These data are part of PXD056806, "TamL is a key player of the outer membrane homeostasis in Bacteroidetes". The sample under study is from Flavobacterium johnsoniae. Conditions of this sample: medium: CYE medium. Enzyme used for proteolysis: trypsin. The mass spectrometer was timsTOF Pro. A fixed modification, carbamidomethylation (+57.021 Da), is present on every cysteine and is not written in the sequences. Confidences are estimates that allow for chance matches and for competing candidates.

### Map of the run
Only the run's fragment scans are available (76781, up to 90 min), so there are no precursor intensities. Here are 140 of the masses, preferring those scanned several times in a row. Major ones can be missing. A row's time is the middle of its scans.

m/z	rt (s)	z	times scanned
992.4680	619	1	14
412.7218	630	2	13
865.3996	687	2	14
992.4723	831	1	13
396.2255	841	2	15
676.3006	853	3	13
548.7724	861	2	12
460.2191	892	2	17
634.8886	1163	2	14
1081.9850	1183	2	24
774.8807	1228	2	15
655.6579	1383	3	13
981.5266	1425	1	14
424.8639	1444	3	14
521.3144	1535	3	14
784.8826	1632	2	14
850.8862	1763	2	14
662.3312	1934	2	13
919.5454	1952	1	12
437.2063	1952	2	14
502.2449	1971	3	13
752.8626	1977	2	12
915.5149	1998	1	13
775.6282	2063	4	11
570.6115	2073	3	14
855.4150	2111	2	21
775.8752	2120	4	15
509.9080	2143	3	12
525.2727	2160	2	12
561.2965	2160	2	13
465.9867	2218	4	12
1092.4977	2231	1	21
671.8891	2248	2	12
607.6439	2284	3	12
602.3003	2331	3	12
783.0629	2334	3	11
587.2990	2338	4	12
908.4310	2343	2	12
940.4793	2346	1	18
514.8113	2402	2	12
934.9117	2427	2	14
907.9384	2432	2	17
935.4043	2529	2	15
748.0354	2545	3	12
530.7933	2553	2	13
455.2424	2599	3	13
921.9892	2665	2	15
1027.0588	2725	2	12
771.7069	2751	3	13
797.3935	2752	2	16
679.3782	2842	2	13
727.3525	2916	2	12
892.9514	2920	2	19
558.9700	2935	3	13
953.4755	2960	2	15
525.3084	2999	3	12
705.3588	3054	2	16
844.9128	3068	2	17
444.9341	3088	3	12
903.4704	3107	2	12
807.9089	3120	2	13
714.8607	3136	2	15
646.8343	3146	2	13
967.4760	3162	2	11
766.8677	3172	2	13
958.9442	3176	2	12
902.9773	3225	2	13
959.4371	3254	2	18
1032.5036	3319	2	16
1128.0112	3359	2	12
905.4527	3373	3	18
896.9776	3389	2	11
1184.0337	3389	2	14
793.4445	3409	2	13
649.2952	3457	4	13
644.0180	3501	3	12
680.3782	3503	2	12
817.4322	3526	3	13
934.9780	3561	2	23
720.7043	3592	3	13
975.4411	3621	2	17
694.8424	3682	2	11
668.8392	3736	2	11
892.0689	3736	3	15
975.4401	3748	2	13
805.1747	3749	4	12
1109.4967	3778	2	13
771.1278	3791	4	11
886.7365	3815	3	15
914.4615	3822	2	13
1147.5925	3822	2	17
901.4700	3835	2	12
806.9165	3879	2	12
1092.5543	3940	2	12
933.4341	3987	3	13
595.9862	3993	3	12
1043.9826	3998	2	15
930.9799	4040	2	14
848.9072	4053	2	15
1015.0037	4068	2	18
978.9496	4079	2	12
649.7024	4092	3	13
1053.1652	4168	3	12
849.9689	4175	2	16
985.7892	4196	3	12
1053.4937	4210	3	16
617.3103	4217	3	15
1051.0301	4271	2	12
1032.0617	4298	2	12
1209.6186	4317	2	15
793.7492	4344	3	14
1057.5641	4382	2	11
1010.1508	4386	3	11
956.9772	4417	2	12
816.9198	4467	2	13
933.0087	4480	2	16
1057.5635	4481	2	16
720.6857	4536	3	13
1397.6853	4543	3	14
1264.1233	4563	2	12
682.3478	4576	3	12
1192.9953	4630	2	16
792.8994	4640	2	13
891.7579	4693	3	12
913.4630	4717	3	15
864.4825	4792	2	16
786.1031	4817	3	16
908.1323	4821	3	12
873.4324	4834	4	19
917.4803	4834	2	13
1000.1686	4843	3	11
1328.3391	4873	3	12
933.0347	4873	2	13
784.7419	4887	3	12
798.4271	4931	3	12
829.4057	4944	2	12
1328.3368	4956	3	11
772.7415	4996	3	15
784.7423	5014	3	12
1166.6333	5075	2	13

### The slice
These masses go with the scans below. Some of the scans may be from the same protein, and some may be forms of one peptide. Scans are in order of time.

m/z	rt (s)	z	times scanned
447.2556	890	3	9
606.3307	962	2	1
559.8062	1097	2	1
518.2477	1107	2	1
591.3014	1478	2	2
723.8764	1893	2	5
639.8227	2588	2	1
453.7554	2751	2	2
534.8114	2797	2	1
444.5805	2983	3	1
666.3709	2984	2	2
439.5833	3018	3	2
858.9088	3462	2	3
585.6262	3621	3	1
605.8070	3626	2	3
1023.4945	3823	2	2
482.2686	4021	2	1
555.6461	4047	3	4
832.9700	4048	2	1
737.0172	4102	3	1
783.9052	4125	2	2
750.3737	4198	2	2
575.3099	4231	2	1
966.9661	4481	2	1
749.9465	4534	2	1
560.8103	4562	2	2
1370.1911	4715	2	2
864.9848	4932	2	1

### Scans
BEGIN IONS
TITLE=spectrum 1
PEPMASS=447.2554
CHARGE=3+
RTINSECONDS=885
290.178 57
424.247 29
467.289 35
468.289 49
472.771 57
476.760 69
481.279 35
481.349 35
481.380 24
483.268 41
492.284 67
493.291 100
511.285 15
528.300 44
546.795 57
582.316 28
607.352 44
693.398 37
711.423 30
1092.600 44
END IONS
Identified fragments: 492.284 = y4, 711.423 = b6, 481.279 = b8^2+, 1092.600 = b9, 546.795 = b9^2+, 493.291 = b4-H2O, 607.352 = b5-NH3, 693.398 = b6-H2O, 472.771 = b8-NH3^2+
Leading candidate: KREPISHIMTK, probability 90%

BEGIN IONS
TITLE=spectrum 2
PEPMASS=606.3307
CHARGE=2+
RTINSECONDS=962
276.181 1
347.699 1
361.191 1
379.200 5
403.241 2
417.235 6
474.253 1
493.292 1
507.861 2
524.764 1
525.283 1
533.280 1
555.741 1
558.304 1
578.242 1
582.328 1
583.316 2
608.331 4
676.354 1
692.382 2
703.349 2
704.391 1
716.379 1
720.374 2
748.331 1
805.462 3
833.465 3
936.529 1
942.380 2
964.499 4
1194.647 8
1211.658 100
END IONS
Compared with scan 1, the neutral mass is about 128.10 Da lighter. Shifted by that mass, divided by the ion's charge: that scan's b6 to 583.316 (b5 here), b8^2+ to 417.235 (b7^2+ here), b9 to 964.499 (b8 here).
Identified fragments: 379.200 = y3, 716.379 = y6, 583.316 = b5, 720.374 = b6, 833.465 = b7, 417.235 = b7^2+, 964.499 = b8, 533.280 = b9^2+, 361.191 = y3-H2O, 703.349 = b6-NH3, 524.764 = b9-NH3^2+, 692.382 = a6, 805.462 = a7, 1211.658 = precursor
Leading candidate: REPISHIMTK, probability 99%

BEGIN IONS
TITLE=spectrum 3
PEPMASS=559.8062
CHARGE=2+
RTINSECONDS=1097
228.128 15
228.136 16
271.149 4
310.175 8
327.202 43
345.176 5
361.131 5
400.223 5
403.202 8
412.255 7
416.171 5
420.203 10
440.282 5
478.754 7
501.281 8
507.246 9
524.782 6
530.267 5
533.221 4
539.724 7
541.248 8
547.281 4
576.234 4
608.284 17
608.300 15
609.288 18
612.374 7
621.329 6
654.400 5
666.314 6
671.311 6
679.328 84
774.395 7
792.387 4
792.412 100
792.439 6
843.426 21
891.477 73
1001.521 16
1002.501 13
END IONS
Identified fragments: 420.203 = y4, 507.246 = y5, 608.284 = y6, 679.328 = y7, 792.412 = y8, 891.477 = y9, 228.136 = b2, 327.202 = b3, 440.282 = b4, 612.374 = b6, 345.176 = y3-H2O, 774.395 = y8-H2O, 1001.521 = y10-H2O, 1002.501 = y10-NH3, 310.175 = b3-NH3, 412.255 = internal QVIA
Leading candidate: VQVIATSGSEK, probability 99%

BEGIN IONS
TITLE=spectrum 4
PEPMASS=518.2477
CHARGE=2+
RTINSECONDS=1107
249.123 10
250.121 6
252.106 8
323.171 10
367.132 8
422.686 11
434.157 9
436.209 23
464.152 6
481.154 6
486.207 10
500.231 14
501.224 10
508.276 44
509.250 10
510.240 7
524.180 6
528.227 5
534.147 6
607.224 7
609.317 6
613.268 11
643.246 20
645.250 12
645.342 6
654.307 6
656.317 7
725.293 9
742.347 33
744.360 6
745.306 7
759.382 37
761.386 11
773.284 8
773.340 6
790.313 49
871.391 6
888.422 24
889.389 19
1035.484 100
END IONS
Identified fragments: 508.276 = y4, 645.342 = y5, 323.171 = y5^2+, 759.382 = y6, 888.422 = y7, 528.227 = b4, 643.246 = b5, 790.313 = b6, 889.389 = b7, 742.347 = y6-NH3, 871.391 = y7-NH3, 436.209 = y7-NH3^2+, 773.284 = b6-NH3, 249.123 = a2, 509.250 = precursor-H2O^2+, 1035.484 = precursor
Leading candidate: FENHDFVK, probability 99%

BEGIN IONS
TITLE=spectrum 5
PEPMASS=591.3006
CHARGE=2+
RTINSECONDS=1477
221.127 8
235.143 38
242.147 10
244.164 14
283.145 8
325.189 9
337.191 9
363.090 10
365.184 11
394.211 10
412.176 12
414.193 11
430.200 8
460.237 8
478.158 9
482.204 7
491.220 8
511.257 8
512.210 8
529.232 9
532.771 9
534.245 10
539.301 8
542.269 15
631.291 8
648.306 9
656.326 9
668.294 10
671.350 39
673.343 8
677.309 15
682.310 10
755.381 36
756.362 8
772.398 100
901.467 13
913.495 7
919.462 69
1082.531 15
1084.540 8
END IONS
Identified fragments: 244.164 = y2, 671.350 = y6, 772.398 = y7, 919.462 = y8, 460.237 = y8^2+, 1082.531 = y9, 511.257 = b4, 235.143 = a2
Leading candidate: VYFTNQNAPK, probability 99%

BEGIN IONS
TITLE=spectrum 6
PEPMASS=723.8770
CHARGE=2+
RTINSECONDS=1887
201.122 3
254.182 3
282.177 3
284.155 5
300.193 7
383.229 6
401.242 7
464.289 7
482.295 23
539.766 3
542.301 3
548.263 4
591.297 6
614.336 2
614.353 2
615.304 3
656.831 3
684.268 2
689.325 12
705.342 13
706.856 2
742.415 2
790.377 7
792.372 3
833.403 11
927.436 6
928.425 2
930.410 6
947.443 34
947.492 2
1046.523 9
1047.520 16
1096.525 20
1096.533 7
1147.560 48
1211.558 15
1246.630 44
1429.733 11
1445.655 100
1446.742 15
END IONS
Identified fragments: 591.297 = y5, 705.342 = y6, 833.403 = y7, 947.443 = y8, 1046.523 = y9, 1147.560 = y10, 1246.630 = y11, 201.122 = b2, 300.193 = b3, 401.242 = b4, 614.353 = b6, 742.415 = b7, 930.410 = y8-NH3, 615.304 = y11-NH3^2+, 282.177 = b3-H2O, 383.229 = b4-H2O, 482.295 = b5-H2O, 1446.742 = precursor
Leading candidate: TVVTVNQNDDLTK, probability 99%

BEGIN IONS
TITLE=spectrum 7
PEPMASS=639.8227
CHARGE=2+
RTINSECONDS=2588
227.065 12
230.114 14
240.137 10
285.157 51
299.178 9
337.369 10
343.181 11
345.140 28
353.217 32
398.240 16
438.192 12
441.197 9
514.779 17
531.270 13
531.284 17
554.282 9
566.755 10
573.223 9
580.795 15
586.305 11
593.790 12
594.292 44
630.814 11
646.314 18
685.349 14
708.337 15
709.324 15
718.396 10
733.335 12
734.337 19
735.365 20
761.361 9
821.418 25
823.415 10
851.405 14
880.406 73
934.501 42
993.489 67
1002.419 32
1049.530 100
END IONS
Identified fragments: 531.284 = y5, 733.335 = y7, 880.406 = y8, 993.489 = y9, 285.157 = b3, 398.240 = b4, 630.814 = precursor-NH3^2+, 734.337 = y7 13C
Leading candidate: ANVIFSDPEASK as its M+1 isotope, probability 90%

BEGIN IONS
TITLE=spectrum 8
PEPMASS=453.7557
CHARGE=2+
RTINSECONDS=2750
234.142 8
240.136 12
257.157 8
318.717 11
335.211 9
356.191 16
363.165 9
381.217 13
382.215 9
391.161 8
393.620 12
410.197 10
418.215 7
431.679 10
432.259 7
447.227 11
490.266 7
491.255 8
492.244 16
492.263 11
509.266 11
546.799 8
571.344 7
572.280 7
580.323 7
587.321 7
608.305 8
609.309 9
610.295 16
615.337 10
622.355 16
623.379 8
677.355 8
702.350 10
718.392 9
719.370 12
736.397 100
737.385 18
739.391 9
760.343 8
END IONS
Identified fragments: 234.142 = y2, 381.217 = y3, 509.266 = y4, 622.355 = y5, 736.397 = y6, 491.255 = y4-H2O, 492.244 = y4-NH3, 718.392 = y6-H2O, 719.370 = y6-NH3, 257.157 = a3, 356.191 = internal NIQ, 363.165 = internal QFS
Leading candidate: GINIQFSK, probability 99%

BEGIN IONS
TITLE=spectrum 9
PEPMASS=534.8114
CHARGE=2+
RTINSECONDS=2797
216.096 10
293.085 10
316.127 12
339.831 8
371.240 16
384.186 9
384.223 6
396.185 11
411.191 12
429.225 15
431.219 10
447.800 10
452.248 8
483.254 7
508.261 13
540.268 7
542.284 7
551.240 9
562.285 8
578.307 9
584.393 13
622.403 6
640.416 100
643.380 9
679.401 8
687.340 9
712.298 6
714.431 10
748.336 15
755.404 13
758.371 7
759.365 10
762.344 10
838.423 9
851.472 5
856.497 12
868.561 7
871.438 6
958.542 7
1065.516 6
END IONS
Identified fragments: 371.240 = y3, 640.416 = y6, 316.127 = b3, 411.191 = b4-H2O, 384.223 = internal NIGV
Leading candidate: SNNIGVIVPR, probability 90%

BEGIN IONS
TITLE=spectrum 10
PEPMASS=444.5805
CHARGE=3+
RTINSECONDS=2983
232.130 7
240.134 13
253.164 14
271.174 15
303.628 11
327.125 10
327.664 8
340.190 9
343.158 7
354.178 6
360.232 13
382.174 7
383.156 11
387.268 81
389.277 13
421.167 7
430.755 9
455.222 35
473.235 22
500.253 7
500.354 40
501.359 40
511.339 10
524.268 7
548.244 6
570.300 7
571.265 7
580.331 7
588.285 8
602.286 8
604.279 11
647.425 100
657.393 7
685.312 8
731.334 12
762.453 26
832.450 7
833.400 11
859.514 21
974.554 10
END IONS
Identified fragments: 387.268 = y3, 500.354 = y4, 647.425 = y5, 762.453 = y6, 859.514 = y7, 473.235 = b4, 685.312 = b6, 343.158 = b6^2+, 271.174 = y2-NH3, 455.222 = b4-H2O, 570.300 = b10-H2O^2+
Leading candidate: TEKNPDFIVIR, probability 99%

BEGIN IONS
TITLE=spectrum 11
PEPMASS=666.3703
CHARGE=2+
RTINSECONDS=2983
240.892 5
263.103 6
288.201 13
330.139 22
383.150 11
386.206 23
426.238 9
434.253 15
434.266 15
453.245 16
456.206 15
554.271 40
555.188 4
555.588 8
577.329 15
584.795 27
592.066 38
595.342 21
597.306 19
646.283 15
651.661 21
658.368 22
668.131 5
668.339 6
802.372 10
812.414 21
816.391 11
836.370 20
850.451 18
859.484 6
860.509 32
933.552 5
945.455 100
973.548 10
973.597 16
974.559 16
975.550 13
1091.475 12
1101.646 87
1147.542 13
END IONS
Identified fragments: 288.201 = y2, 973.548 = y8, 1101.646 = y9, 945.455 = b8, 456.206 = b4-NH3
Leading candidate: TEKNPDFIVIR, probability 90%

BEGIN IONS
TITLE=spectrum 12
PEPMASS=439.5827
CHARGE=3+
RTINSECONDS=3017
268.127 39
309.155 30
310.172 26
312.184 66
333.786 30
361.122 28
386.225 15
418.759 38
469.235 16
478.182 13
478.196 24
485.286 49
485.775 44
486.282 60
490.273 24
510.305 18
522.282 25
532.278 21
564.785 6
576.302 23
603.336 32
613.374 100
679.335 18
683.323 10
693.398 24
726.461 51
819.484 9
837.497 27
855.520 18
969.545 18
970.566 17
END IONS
Identified fragments: 485.286 = y4, 613.374 = y5, 726.461 = y6, 969.545 = y8, 522.282 = b9^2+, 837.497 = y7-NH3, 478.196 = internal SFDQ
Leading candidate: ISFDQIKPNVR, probability 99%

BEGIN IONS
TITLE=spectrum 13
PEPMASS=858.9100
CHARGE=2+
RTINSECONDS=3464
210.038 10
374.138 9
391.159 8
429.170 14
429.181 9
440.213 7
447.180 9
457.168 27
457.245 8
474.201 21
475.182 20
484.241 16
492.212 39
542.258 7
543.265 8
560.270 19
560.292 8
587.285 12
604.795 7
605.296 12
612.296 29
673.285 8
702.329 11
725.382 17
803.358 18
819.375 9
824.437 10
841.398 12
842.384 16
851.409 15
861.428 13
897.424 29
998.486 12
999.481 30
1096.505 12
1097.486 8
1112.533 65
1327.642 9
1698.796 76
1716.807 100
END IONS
Identified fragments: 484.241 = y4, 612.296 = y5, 725.382 = y6, 897.424 = y8, 998.486 = y9, 1112.533 = y10, 391.159 = b3, 492.212 = b4, 605.296 = b5, 440.213 = y8-H2O^2+, 604.795 = y11-NH3^2+, 374.138 = b3-NH3, 474.201 = b4-H2O, 475.182 = b4-NH3, 587.285 = b5-H2O, 803.358 = b7-NH3, 1716.807 = precursor
Leading candidate: QDFTINTGDIQSYSK, probability 99%

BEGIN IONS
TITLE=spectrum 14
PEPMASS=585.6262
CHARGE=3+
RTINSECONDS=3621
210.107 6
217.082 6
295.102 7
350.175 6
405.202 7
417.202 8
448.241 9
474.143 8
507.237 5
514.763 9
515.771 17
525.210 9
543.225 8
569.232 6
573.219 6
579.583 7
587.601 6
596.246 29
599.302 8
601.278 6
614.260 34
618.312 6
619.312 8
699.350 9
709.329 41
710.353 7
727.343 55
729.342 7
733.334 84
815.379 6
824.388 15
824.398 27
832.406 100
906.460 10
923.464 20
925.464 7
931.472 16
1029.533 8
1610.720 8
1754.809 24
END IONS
Identified fragments: 618.312 = y5, 733.334 = y6, 832.406 = y7, 931.472 = y8, 514.763 = y9^2+, 543.225 = b4, 614.260 = b5, 727.343 = b6, 824.398 = b7, 923.464 = b8, 601.278 = y5-NH3, 815.379 = y7-NH3, 525.210 = b4-H2O, 596.246 = b5-H2O, 709.329 = b6-H2O, 699.350 = a6
Leading candidate: EEFHALPVVDNDELK, probability 99%

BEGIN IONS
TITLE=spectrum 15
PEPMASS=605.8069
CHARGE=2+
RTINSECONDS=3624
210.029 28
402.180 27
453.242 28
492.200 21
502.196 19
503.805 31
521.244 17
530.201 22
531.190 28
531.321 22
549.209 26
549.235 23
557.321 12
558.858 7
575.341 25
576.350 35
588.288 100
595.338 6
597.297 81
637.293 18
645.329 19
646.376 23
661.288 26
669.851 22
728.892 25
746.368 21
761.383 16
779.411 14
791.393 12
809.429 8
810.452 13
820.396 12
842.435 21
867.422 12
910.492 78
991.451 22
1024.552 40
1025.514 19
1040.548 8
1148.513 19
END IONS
Identified fragments: 575.341 = y5, 646.376 = y6, 809.429 = y7, 910.492 = y8, 402.180 = b3, 557.321 = y5-H2O, 597.297 = precursor-NH3^2+
Leading candidate: WNTYALDLSK, probability 90%

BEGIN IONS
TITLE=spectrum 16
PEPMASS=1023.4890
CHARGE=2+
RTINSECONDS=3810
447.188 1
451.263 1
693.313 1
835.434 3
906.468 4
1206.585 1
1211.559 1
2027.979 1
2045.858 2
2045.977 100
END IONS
Identified fragments: 451.263 = y3, 835.434 = y7, 906.468 = y8, 1206.585 = y10, 693.313 = b6, 1211.559 = b10, 2045.977 = precursor
Leading candidate: SLSQNYFHYAPDATYLR, probability 90%

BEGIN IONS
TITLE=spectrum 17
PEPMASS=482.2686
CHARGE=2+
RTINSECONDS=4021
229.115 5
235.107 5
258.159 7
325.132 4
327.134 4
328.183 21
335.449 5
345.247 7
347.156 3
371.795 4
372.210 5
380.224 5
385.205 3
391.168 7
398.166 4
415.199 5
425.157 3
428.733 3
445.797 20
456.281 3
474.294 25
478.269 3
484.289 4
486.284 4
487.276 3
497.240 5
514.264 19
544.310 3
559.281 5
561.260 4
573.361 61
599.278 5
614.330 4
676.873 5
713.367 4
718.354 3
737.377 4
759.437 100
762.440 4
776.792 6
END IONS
Identified fragments: 345.247 = y3, 474.294 = y4, 573.361 = y5, 759.437 = y6, 380.224 = y6^2+, 718.354 = b6, 456.281 = y4-H2O, 415.199 = internal WVE, 514.264 = internal WVEV
Leading candidate: GFWVEVVK, probability 99%

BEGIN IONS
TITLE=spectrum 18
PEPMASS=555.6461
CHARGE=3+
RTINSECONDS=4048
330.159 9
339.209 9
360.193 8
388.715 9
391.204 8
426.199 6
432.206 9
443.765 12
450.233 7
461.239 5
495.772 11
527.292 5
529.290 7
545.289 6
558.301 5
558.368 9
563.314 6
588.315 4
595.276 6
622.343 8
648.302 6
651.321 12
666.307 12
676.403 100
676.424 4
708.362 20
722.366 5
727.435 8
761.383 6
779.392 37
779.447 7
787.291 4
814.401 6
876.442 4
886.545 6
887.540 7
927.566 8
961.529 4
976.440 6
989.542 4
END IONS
Identified fragments: 676.403 = y6, 886.545 = y8, 443.765 = y8^2+, 432.206 = b4, 545.289 = b5, 708.362 = b6, 779.392 = b7, 876.442 = b8, 989.542 = b9, 527.292 = b5-H2O, 761.383 = b7-H2O, 961.529 = a9, 360.193 = internal PVY, 887.540 = y8 13C
Leading candidate: SKTDIYAPIPVYGLK, probability 90%

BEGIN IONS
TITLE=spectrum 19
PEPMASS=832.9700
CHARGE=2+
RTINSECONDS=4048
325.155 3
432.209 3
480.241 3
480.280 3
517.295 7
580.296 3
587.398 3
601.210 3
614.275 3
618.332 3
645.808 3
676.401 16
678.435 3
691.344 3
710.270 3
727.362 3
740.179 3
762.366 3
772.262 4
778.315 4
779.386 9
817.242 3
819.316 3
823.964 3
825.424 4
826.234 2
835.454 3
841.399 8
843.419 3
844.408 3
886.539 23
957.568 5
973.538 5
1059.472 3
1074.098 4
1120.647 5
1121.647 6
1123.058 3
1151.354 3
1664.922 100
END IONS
Same neutral mass as scan 18, at another charge and at about the same time. The peaks in common include that scan's b4, b7, y6 and y8.
Identified fragments: 480.280 = y4, 676.401 = y6, 886.539 = y8, 957.568 = y9, 1120.647 = y10, 432.209 = b4, 779.386 = b7, 762.366 = b7-NH3, 823.964 = precursor-H2O^2+, 1664.922 = precursor, 1121.647 = y10 13C
Leading candidate: SKTDIYAPIPVYGLK, probability 90%

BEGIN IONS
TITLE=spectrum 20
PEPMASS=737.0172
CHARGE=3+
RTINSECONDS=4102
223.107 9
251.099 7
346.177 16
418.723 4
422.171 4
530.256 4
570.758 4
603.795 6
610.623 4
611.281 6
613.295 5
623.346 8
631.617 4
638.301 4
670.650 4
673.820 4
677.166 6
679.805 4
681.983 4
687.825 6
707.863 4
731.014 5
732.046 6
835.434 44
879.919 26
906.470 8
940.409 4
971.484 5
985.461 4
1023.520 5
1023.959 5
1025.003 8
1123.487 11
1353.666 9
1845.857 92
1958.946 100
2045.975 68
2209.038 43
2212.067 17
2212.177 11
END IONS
Identified fragments: 623.346 = y5, 835.434 = y7, 906.470 = y8, 603.795 = y10^2+, 1353.666 = y11, 879.919 = y14^2+, 1845.857 = y15, 1958.946 = y16, 2045.975 = y17, 251.099 = b2, 570.758 = b9^2+, 346.177 = b3-H2O, 1123.487 = b9-NH3, 223.107 = a2, 731.014 = precursor-H2O^3+, 2209.038 = precursor
Leading candidate: YSLSQNYFHYAPDATYLR, probability 99%

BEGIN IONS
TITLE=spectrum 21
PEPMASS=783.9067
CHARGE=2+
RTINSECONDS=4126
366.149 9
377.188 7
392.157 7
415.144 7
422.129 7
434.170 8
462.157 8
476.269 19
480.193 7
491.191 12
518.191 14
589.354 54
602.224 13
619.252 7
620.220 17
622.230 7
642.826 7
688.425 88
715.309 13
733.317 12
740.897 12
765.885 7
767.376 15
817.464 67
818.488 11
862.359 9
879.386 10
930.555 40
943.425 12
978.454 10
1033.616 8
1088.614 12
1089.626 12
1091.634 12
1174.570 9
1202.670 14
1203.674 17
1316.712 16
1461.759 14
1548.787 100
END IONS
Identified fragments: 476.269 = y4, 589.354 = y5, 688.425 = y6, 817.464 = y7, 930.555 = y8, 1088.614 = y10, 1202.670 = y11, 1316.712 = y12, 879.386 = b8, 978.454 = b9, 1461.759 = y13-H2O, 462.157 = b4-NH3, 518.191 = b5-H2O, 619.252 = b6-H2O, 620.220 = b6-NH3, 733.317 = b7-NH3, 862.359 = b8-NH3, 1174.570 = b11-H2O, 392.157 = internal YNN, 1089.626 = y10 13C, 1203.674 = y11 13C
Leading candidate: SYNNGTIEVLTDLK, probability 99%

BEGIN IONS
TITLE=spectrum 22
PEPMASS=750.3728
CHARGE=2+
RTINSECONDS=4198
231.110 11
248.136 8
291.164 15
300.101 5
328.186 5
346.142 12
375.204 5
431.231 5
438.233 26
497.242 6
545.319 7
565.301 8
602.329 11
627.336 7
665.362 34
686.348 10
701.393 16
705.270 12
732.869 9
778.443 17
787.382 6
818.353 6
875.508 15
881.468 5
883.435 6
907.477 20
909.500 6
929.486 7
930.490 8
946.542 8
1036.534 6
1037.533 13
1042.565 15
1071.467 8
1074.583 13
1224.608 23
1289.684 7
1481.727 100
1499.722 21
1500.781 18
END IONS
Identified fragments: 291.164 = y3, 438.233 = y4, 665.362 = y6, 778.443 = y7, 907.477 = y8, 1036.534 = y9, 1224.608 = y11, 686.348 = y12^2+, 346.142 = b3-NH3, 705.270 = b6-NH3, 818.353 = b7-NH3, 248.136 = a2, 375.204 = internal NIF
Leading candidate: QFSTEEINIFSGK, probability 99%

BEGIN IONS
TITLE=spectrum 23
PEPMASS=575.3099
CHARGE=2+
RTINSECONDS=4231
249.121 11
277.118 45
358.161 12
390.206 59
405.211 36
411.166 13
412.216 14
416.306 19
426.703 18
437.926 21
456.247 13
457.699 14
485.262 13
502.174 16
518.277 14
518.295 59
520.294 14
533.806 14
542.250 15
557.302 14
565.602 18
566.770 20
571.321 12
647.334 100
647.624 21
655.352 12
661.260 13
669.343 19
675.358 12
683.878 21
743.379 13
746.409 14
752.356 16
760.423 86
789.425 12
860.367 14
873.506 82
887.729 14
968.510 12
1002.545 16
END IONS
Identified fragments: 405.211 = y3, 518.295 = y4, 647.334 = y5, 760.423 = y6, 873.506 = y7, 277.118 = b2, 390.206 = b3, 249.121 = a2, 485.262 = internal EILE
Leading candidate: FEILEITRE, probability 99%

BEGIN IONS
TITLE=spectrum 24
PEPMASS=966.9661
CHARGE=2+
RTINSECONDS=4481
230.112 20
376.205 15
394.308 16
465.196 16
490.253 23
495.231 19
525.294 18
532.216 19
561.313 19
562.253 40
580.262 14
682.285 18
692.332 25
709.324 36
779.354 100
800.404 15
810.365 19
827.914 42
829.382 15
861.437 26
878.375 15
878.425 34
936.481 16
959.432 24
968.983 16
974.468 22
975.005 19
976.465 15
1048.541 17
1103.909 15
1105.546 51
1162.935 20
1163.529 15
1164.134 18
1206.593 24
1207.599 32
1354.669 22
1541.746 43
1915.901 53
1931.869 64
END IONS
Identified fragments: 490.253 = y4, 692.332 = y6, 779.354 = y7, 878.425 = y8, 1048.541 = y10, 1105.546 = y11, 1206.593 = y12, 1541.746 = y15, 827.914 = y16^2+, 580.262 = b5, 974.468 = y9-NH3, 562.253 = b5-H2O, 709.324 = b6-H2O, 810.365 = b7-H2O, 1207.599 = y12 13C
Leading candidate: DYITSFTGGIVSSDSDIR, probability 99%

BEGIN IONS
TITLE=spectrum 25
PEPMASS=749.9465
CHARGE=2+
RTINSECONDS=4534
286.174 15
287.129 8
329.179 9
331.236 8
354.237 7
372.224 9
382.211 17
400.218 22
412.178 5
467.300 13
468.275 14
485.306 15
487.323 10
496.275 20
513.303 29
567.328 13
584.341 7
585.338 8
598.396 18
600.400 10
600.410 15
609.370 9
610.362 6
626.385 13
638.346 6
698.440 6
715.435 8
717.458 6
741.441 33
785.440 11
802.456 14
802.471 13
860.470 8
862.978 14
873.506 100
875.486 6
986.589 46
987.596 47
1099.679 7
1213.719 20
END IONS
Identified fragments: 331.236 = y3, 487.323 = y5, 600.410 = y6, 715.435 = y7, 802.471 = y8, 873.506 = y9, 986.589 = y10, 1099.679 = y11, 1213.719 = y12, 286.174 = b3, 400.218 = b4, 513.303 = b5, 626.385 = b6, 785.440 = y8-NH3, 382.211 = b4-H2O, 496.275 = b5-NH3, 609.370 = b6-NH3, 372.224 = a4, 485.306 = a5, 598.396 = a6, 741.441 = precursor-NH3^2+, 987.596 = y10 13C
Leading candidate: IATNILASDLGVIAK, probability 99%

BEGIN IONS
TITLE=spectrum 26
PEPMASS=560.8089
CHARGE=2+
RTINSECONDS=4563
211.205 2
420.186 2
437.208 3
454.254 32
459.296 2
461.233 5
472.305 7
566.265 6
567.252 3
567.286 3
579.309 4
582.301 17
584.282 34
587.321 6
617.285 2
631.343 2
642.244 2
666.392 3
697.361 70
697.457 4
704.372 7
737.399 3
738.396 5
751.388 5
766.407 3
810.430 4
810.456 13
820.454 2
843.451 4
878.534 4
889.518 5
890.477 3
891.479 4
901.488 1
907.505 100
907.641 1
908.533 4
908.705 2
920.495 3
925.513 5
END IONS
Identified fragments: 437.208 = y3, 584.282 = y4, 697.361 = y5, 810.456 = y6, 907.505 = y7, 454.254 = y7^2+, 420.186 = y3-NH3, 566.265 = y4-H2O, 567.252 = y4-NH3, 890.477 = y7-NH3, 666.392 = b6-H2O
Leading candidate: NVPLIFFDR, probability 99%

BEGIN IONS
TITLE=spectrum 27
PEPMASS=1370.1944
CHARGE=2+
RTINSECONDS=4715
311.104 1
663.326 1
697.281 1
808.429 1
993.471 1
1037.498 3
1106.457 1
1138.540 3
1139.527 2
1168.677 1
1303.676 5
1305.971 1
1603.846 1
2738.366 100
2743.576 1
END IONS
Identified fragments: none
Leading candidate: no reliable match

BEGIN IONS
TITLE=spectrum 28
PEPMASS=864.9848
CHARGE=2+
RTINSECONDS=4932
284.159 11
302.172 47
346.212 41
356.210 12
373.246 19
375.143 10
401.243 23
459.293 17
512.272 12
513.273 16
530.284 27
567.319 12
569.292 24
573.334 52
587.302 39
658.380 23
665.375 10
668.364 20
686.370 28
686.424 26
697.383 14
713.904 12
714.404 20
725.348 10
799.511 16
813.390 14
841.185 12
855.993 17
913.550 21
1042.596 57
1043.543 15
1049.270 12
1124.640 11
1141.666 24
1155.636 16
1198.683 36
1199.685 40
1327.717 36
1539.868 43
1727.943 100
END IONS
Identified fragments: 346.212 = y3, 459.293 = y4, 573.334 = y5, 686.424 = y6, 799.511 = y7, 913.550 = y8, 1042.596 = y9, 1141.666 = y10, 1198.683 = y11, 1327.717 = y12, 713.904 = y13^2+, 1539.868 = y14, 302.172 = b3, 401.243 = b4, 530.284 = b5, 587.302 = b6, 686.370 = b7, 1155.636 = b11, 1124.640 = y10-NH3, 284.159 = b3-H2O, 512.272 = b5-H2O, 569.292 = b6-H2O, 668.364 = b7-H2O, 373.246 = a4, 658.380 = a7, 513.273 = b5-H2O 13C, 714.404 = y13^2+ 13C, 1199.685 = y11 13C
Leading candidate: TSLVEGVENILNLQAK as its M+1 isotope, probability 90%

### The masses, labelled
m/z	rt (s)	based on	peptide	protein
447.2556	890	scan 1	KREPISHIMTK	CBS domain-containing protein (A0A1M5HIM7)
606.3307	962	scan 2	REPISHIMTK	CBS domain-containing protein (A0A1M5HIM7)
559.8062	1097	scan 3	VQVIATSGSEK	Alpha-2-macroglobulin domain protein (A5FJR3)
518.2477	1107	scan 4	FENHDFVK	Aminopeptidase (A5FBB6)
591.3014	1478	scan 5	VYFTNQNAPK	Alpha-2-macroglobulin domain protein (A5FJR3)
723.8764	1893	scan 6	TVVTVNQNDDLTK	CBS domain-containing protein (A0A1M5HIM7)
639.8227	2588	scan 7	ANVIFSDPEASK as its M+1 isotope	Glucosylceramidase (A0A1M5GE51)
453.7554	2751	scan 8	GINIQFSK	Alpha-2-macroglobulin domain protein (A5FJR3)
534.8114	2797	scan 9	SNNIGVIVPR	Transcriptional regulator, LacI family (A0A1M6YIN9)
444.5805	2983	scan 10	TEKNPDFIVIR	Aminopeptidase (A5FBB6)
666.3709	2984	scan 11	TEKNPDFIVIR	Aminopeptidase (A5FBB6)
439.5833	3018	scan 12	ISFDQIKPNVR	Alpha-2-macroglobulin domain protein (A5FJR3)
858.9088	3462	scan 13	QDFTINTGDIQSYSK	Alpha-2-macroglobulin domain protein (A5FJR3)
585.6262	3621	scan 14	EEFHALPVVDNDELK	CBS domain-containing protein (A0A1M5HIM7)
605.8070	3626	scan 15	WNTYALDLSK	Alpha-2-macroglobulin domain protein (A5FJR3)
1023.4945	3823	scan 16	SLSQNYFHYAPDATYLR	Aminopeptidase (A5FBB6)
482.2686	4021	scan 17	GFWVEVVK	Alpha-2-macroglobulin domain protein (A5FJR3)
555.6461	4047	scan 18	SKTDIYAPIPVYGLK	Aminopeptidase (A5FBB6)
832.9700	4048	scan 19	SKTDIYAPIPVYGLK	Aminopeptidase (A5FBB6)
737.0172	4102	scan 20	YSLSQNYFHYAPDATYLR	Aminopeptidase (A5FBB6)
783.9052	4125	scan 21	SYNNGTIEVLTDLK	Aminopeptidase (A5FBB6)
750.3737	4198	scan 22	QFSTEEINIFSGK	Alpha-2-macroglobulin domain protein (A5FJR3)
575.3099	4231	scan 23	FEILEITRE	greA
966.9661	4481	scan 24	DYITSFTGGIVSSDSDIR	Alpha-2-macroglobulin domain protein (A5FJR3)
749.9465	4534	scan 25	IATNILASDLGVIAK	Alpha-2-macroglobulin domain protein (A5FJR3)
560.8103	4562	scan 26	NVPLIFFDR	Transcriptional regulator, LacI family (A0A1M6YIN9)
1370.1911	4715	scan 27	unknown	-
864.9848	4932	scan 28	TSLVEGVENILNLQAK as its M+1 isotope	Ferritin (A5FM49)

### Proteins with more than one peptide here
- Scans 1, 2, 6 and 14: 4 peptides of CBS domain-containing protein (SAMN05444388_101878, A0A1M5HIM7). These scans cover residues 3-26 and 108-122 of its 139 residues.
- Scans 3, 5, 8, 12, 13, 15, 17, 22, 24 and 25: 10 peptides of Alpha-2-macroglobulin domain protein (Fjoh_1529, A5FJR3). These scans cover residues 36-53, 138-152, 294-303, 385-395, 473-482, 562-576, 832-844, 1371-1381, 1695-1702 and 1888-1895 of its 1895 residues.
- Scans 4, 10, 11, 16, 18, 19, 20 and 21: 6 peptides of Aminopeptidase (Fjoh_4511, A5FBB6). These scans cover residues 88-98, 146-153, 222-235, 490-504 and 646-663 of its 915 residues.
- Scans 9 and 26: 2 peptides of Transcriptional regulator, LacI family (SAMN05444388_10712, A0A1M6YIN9). These scans cover residues 62-71 and 144-152 of its 342 residues.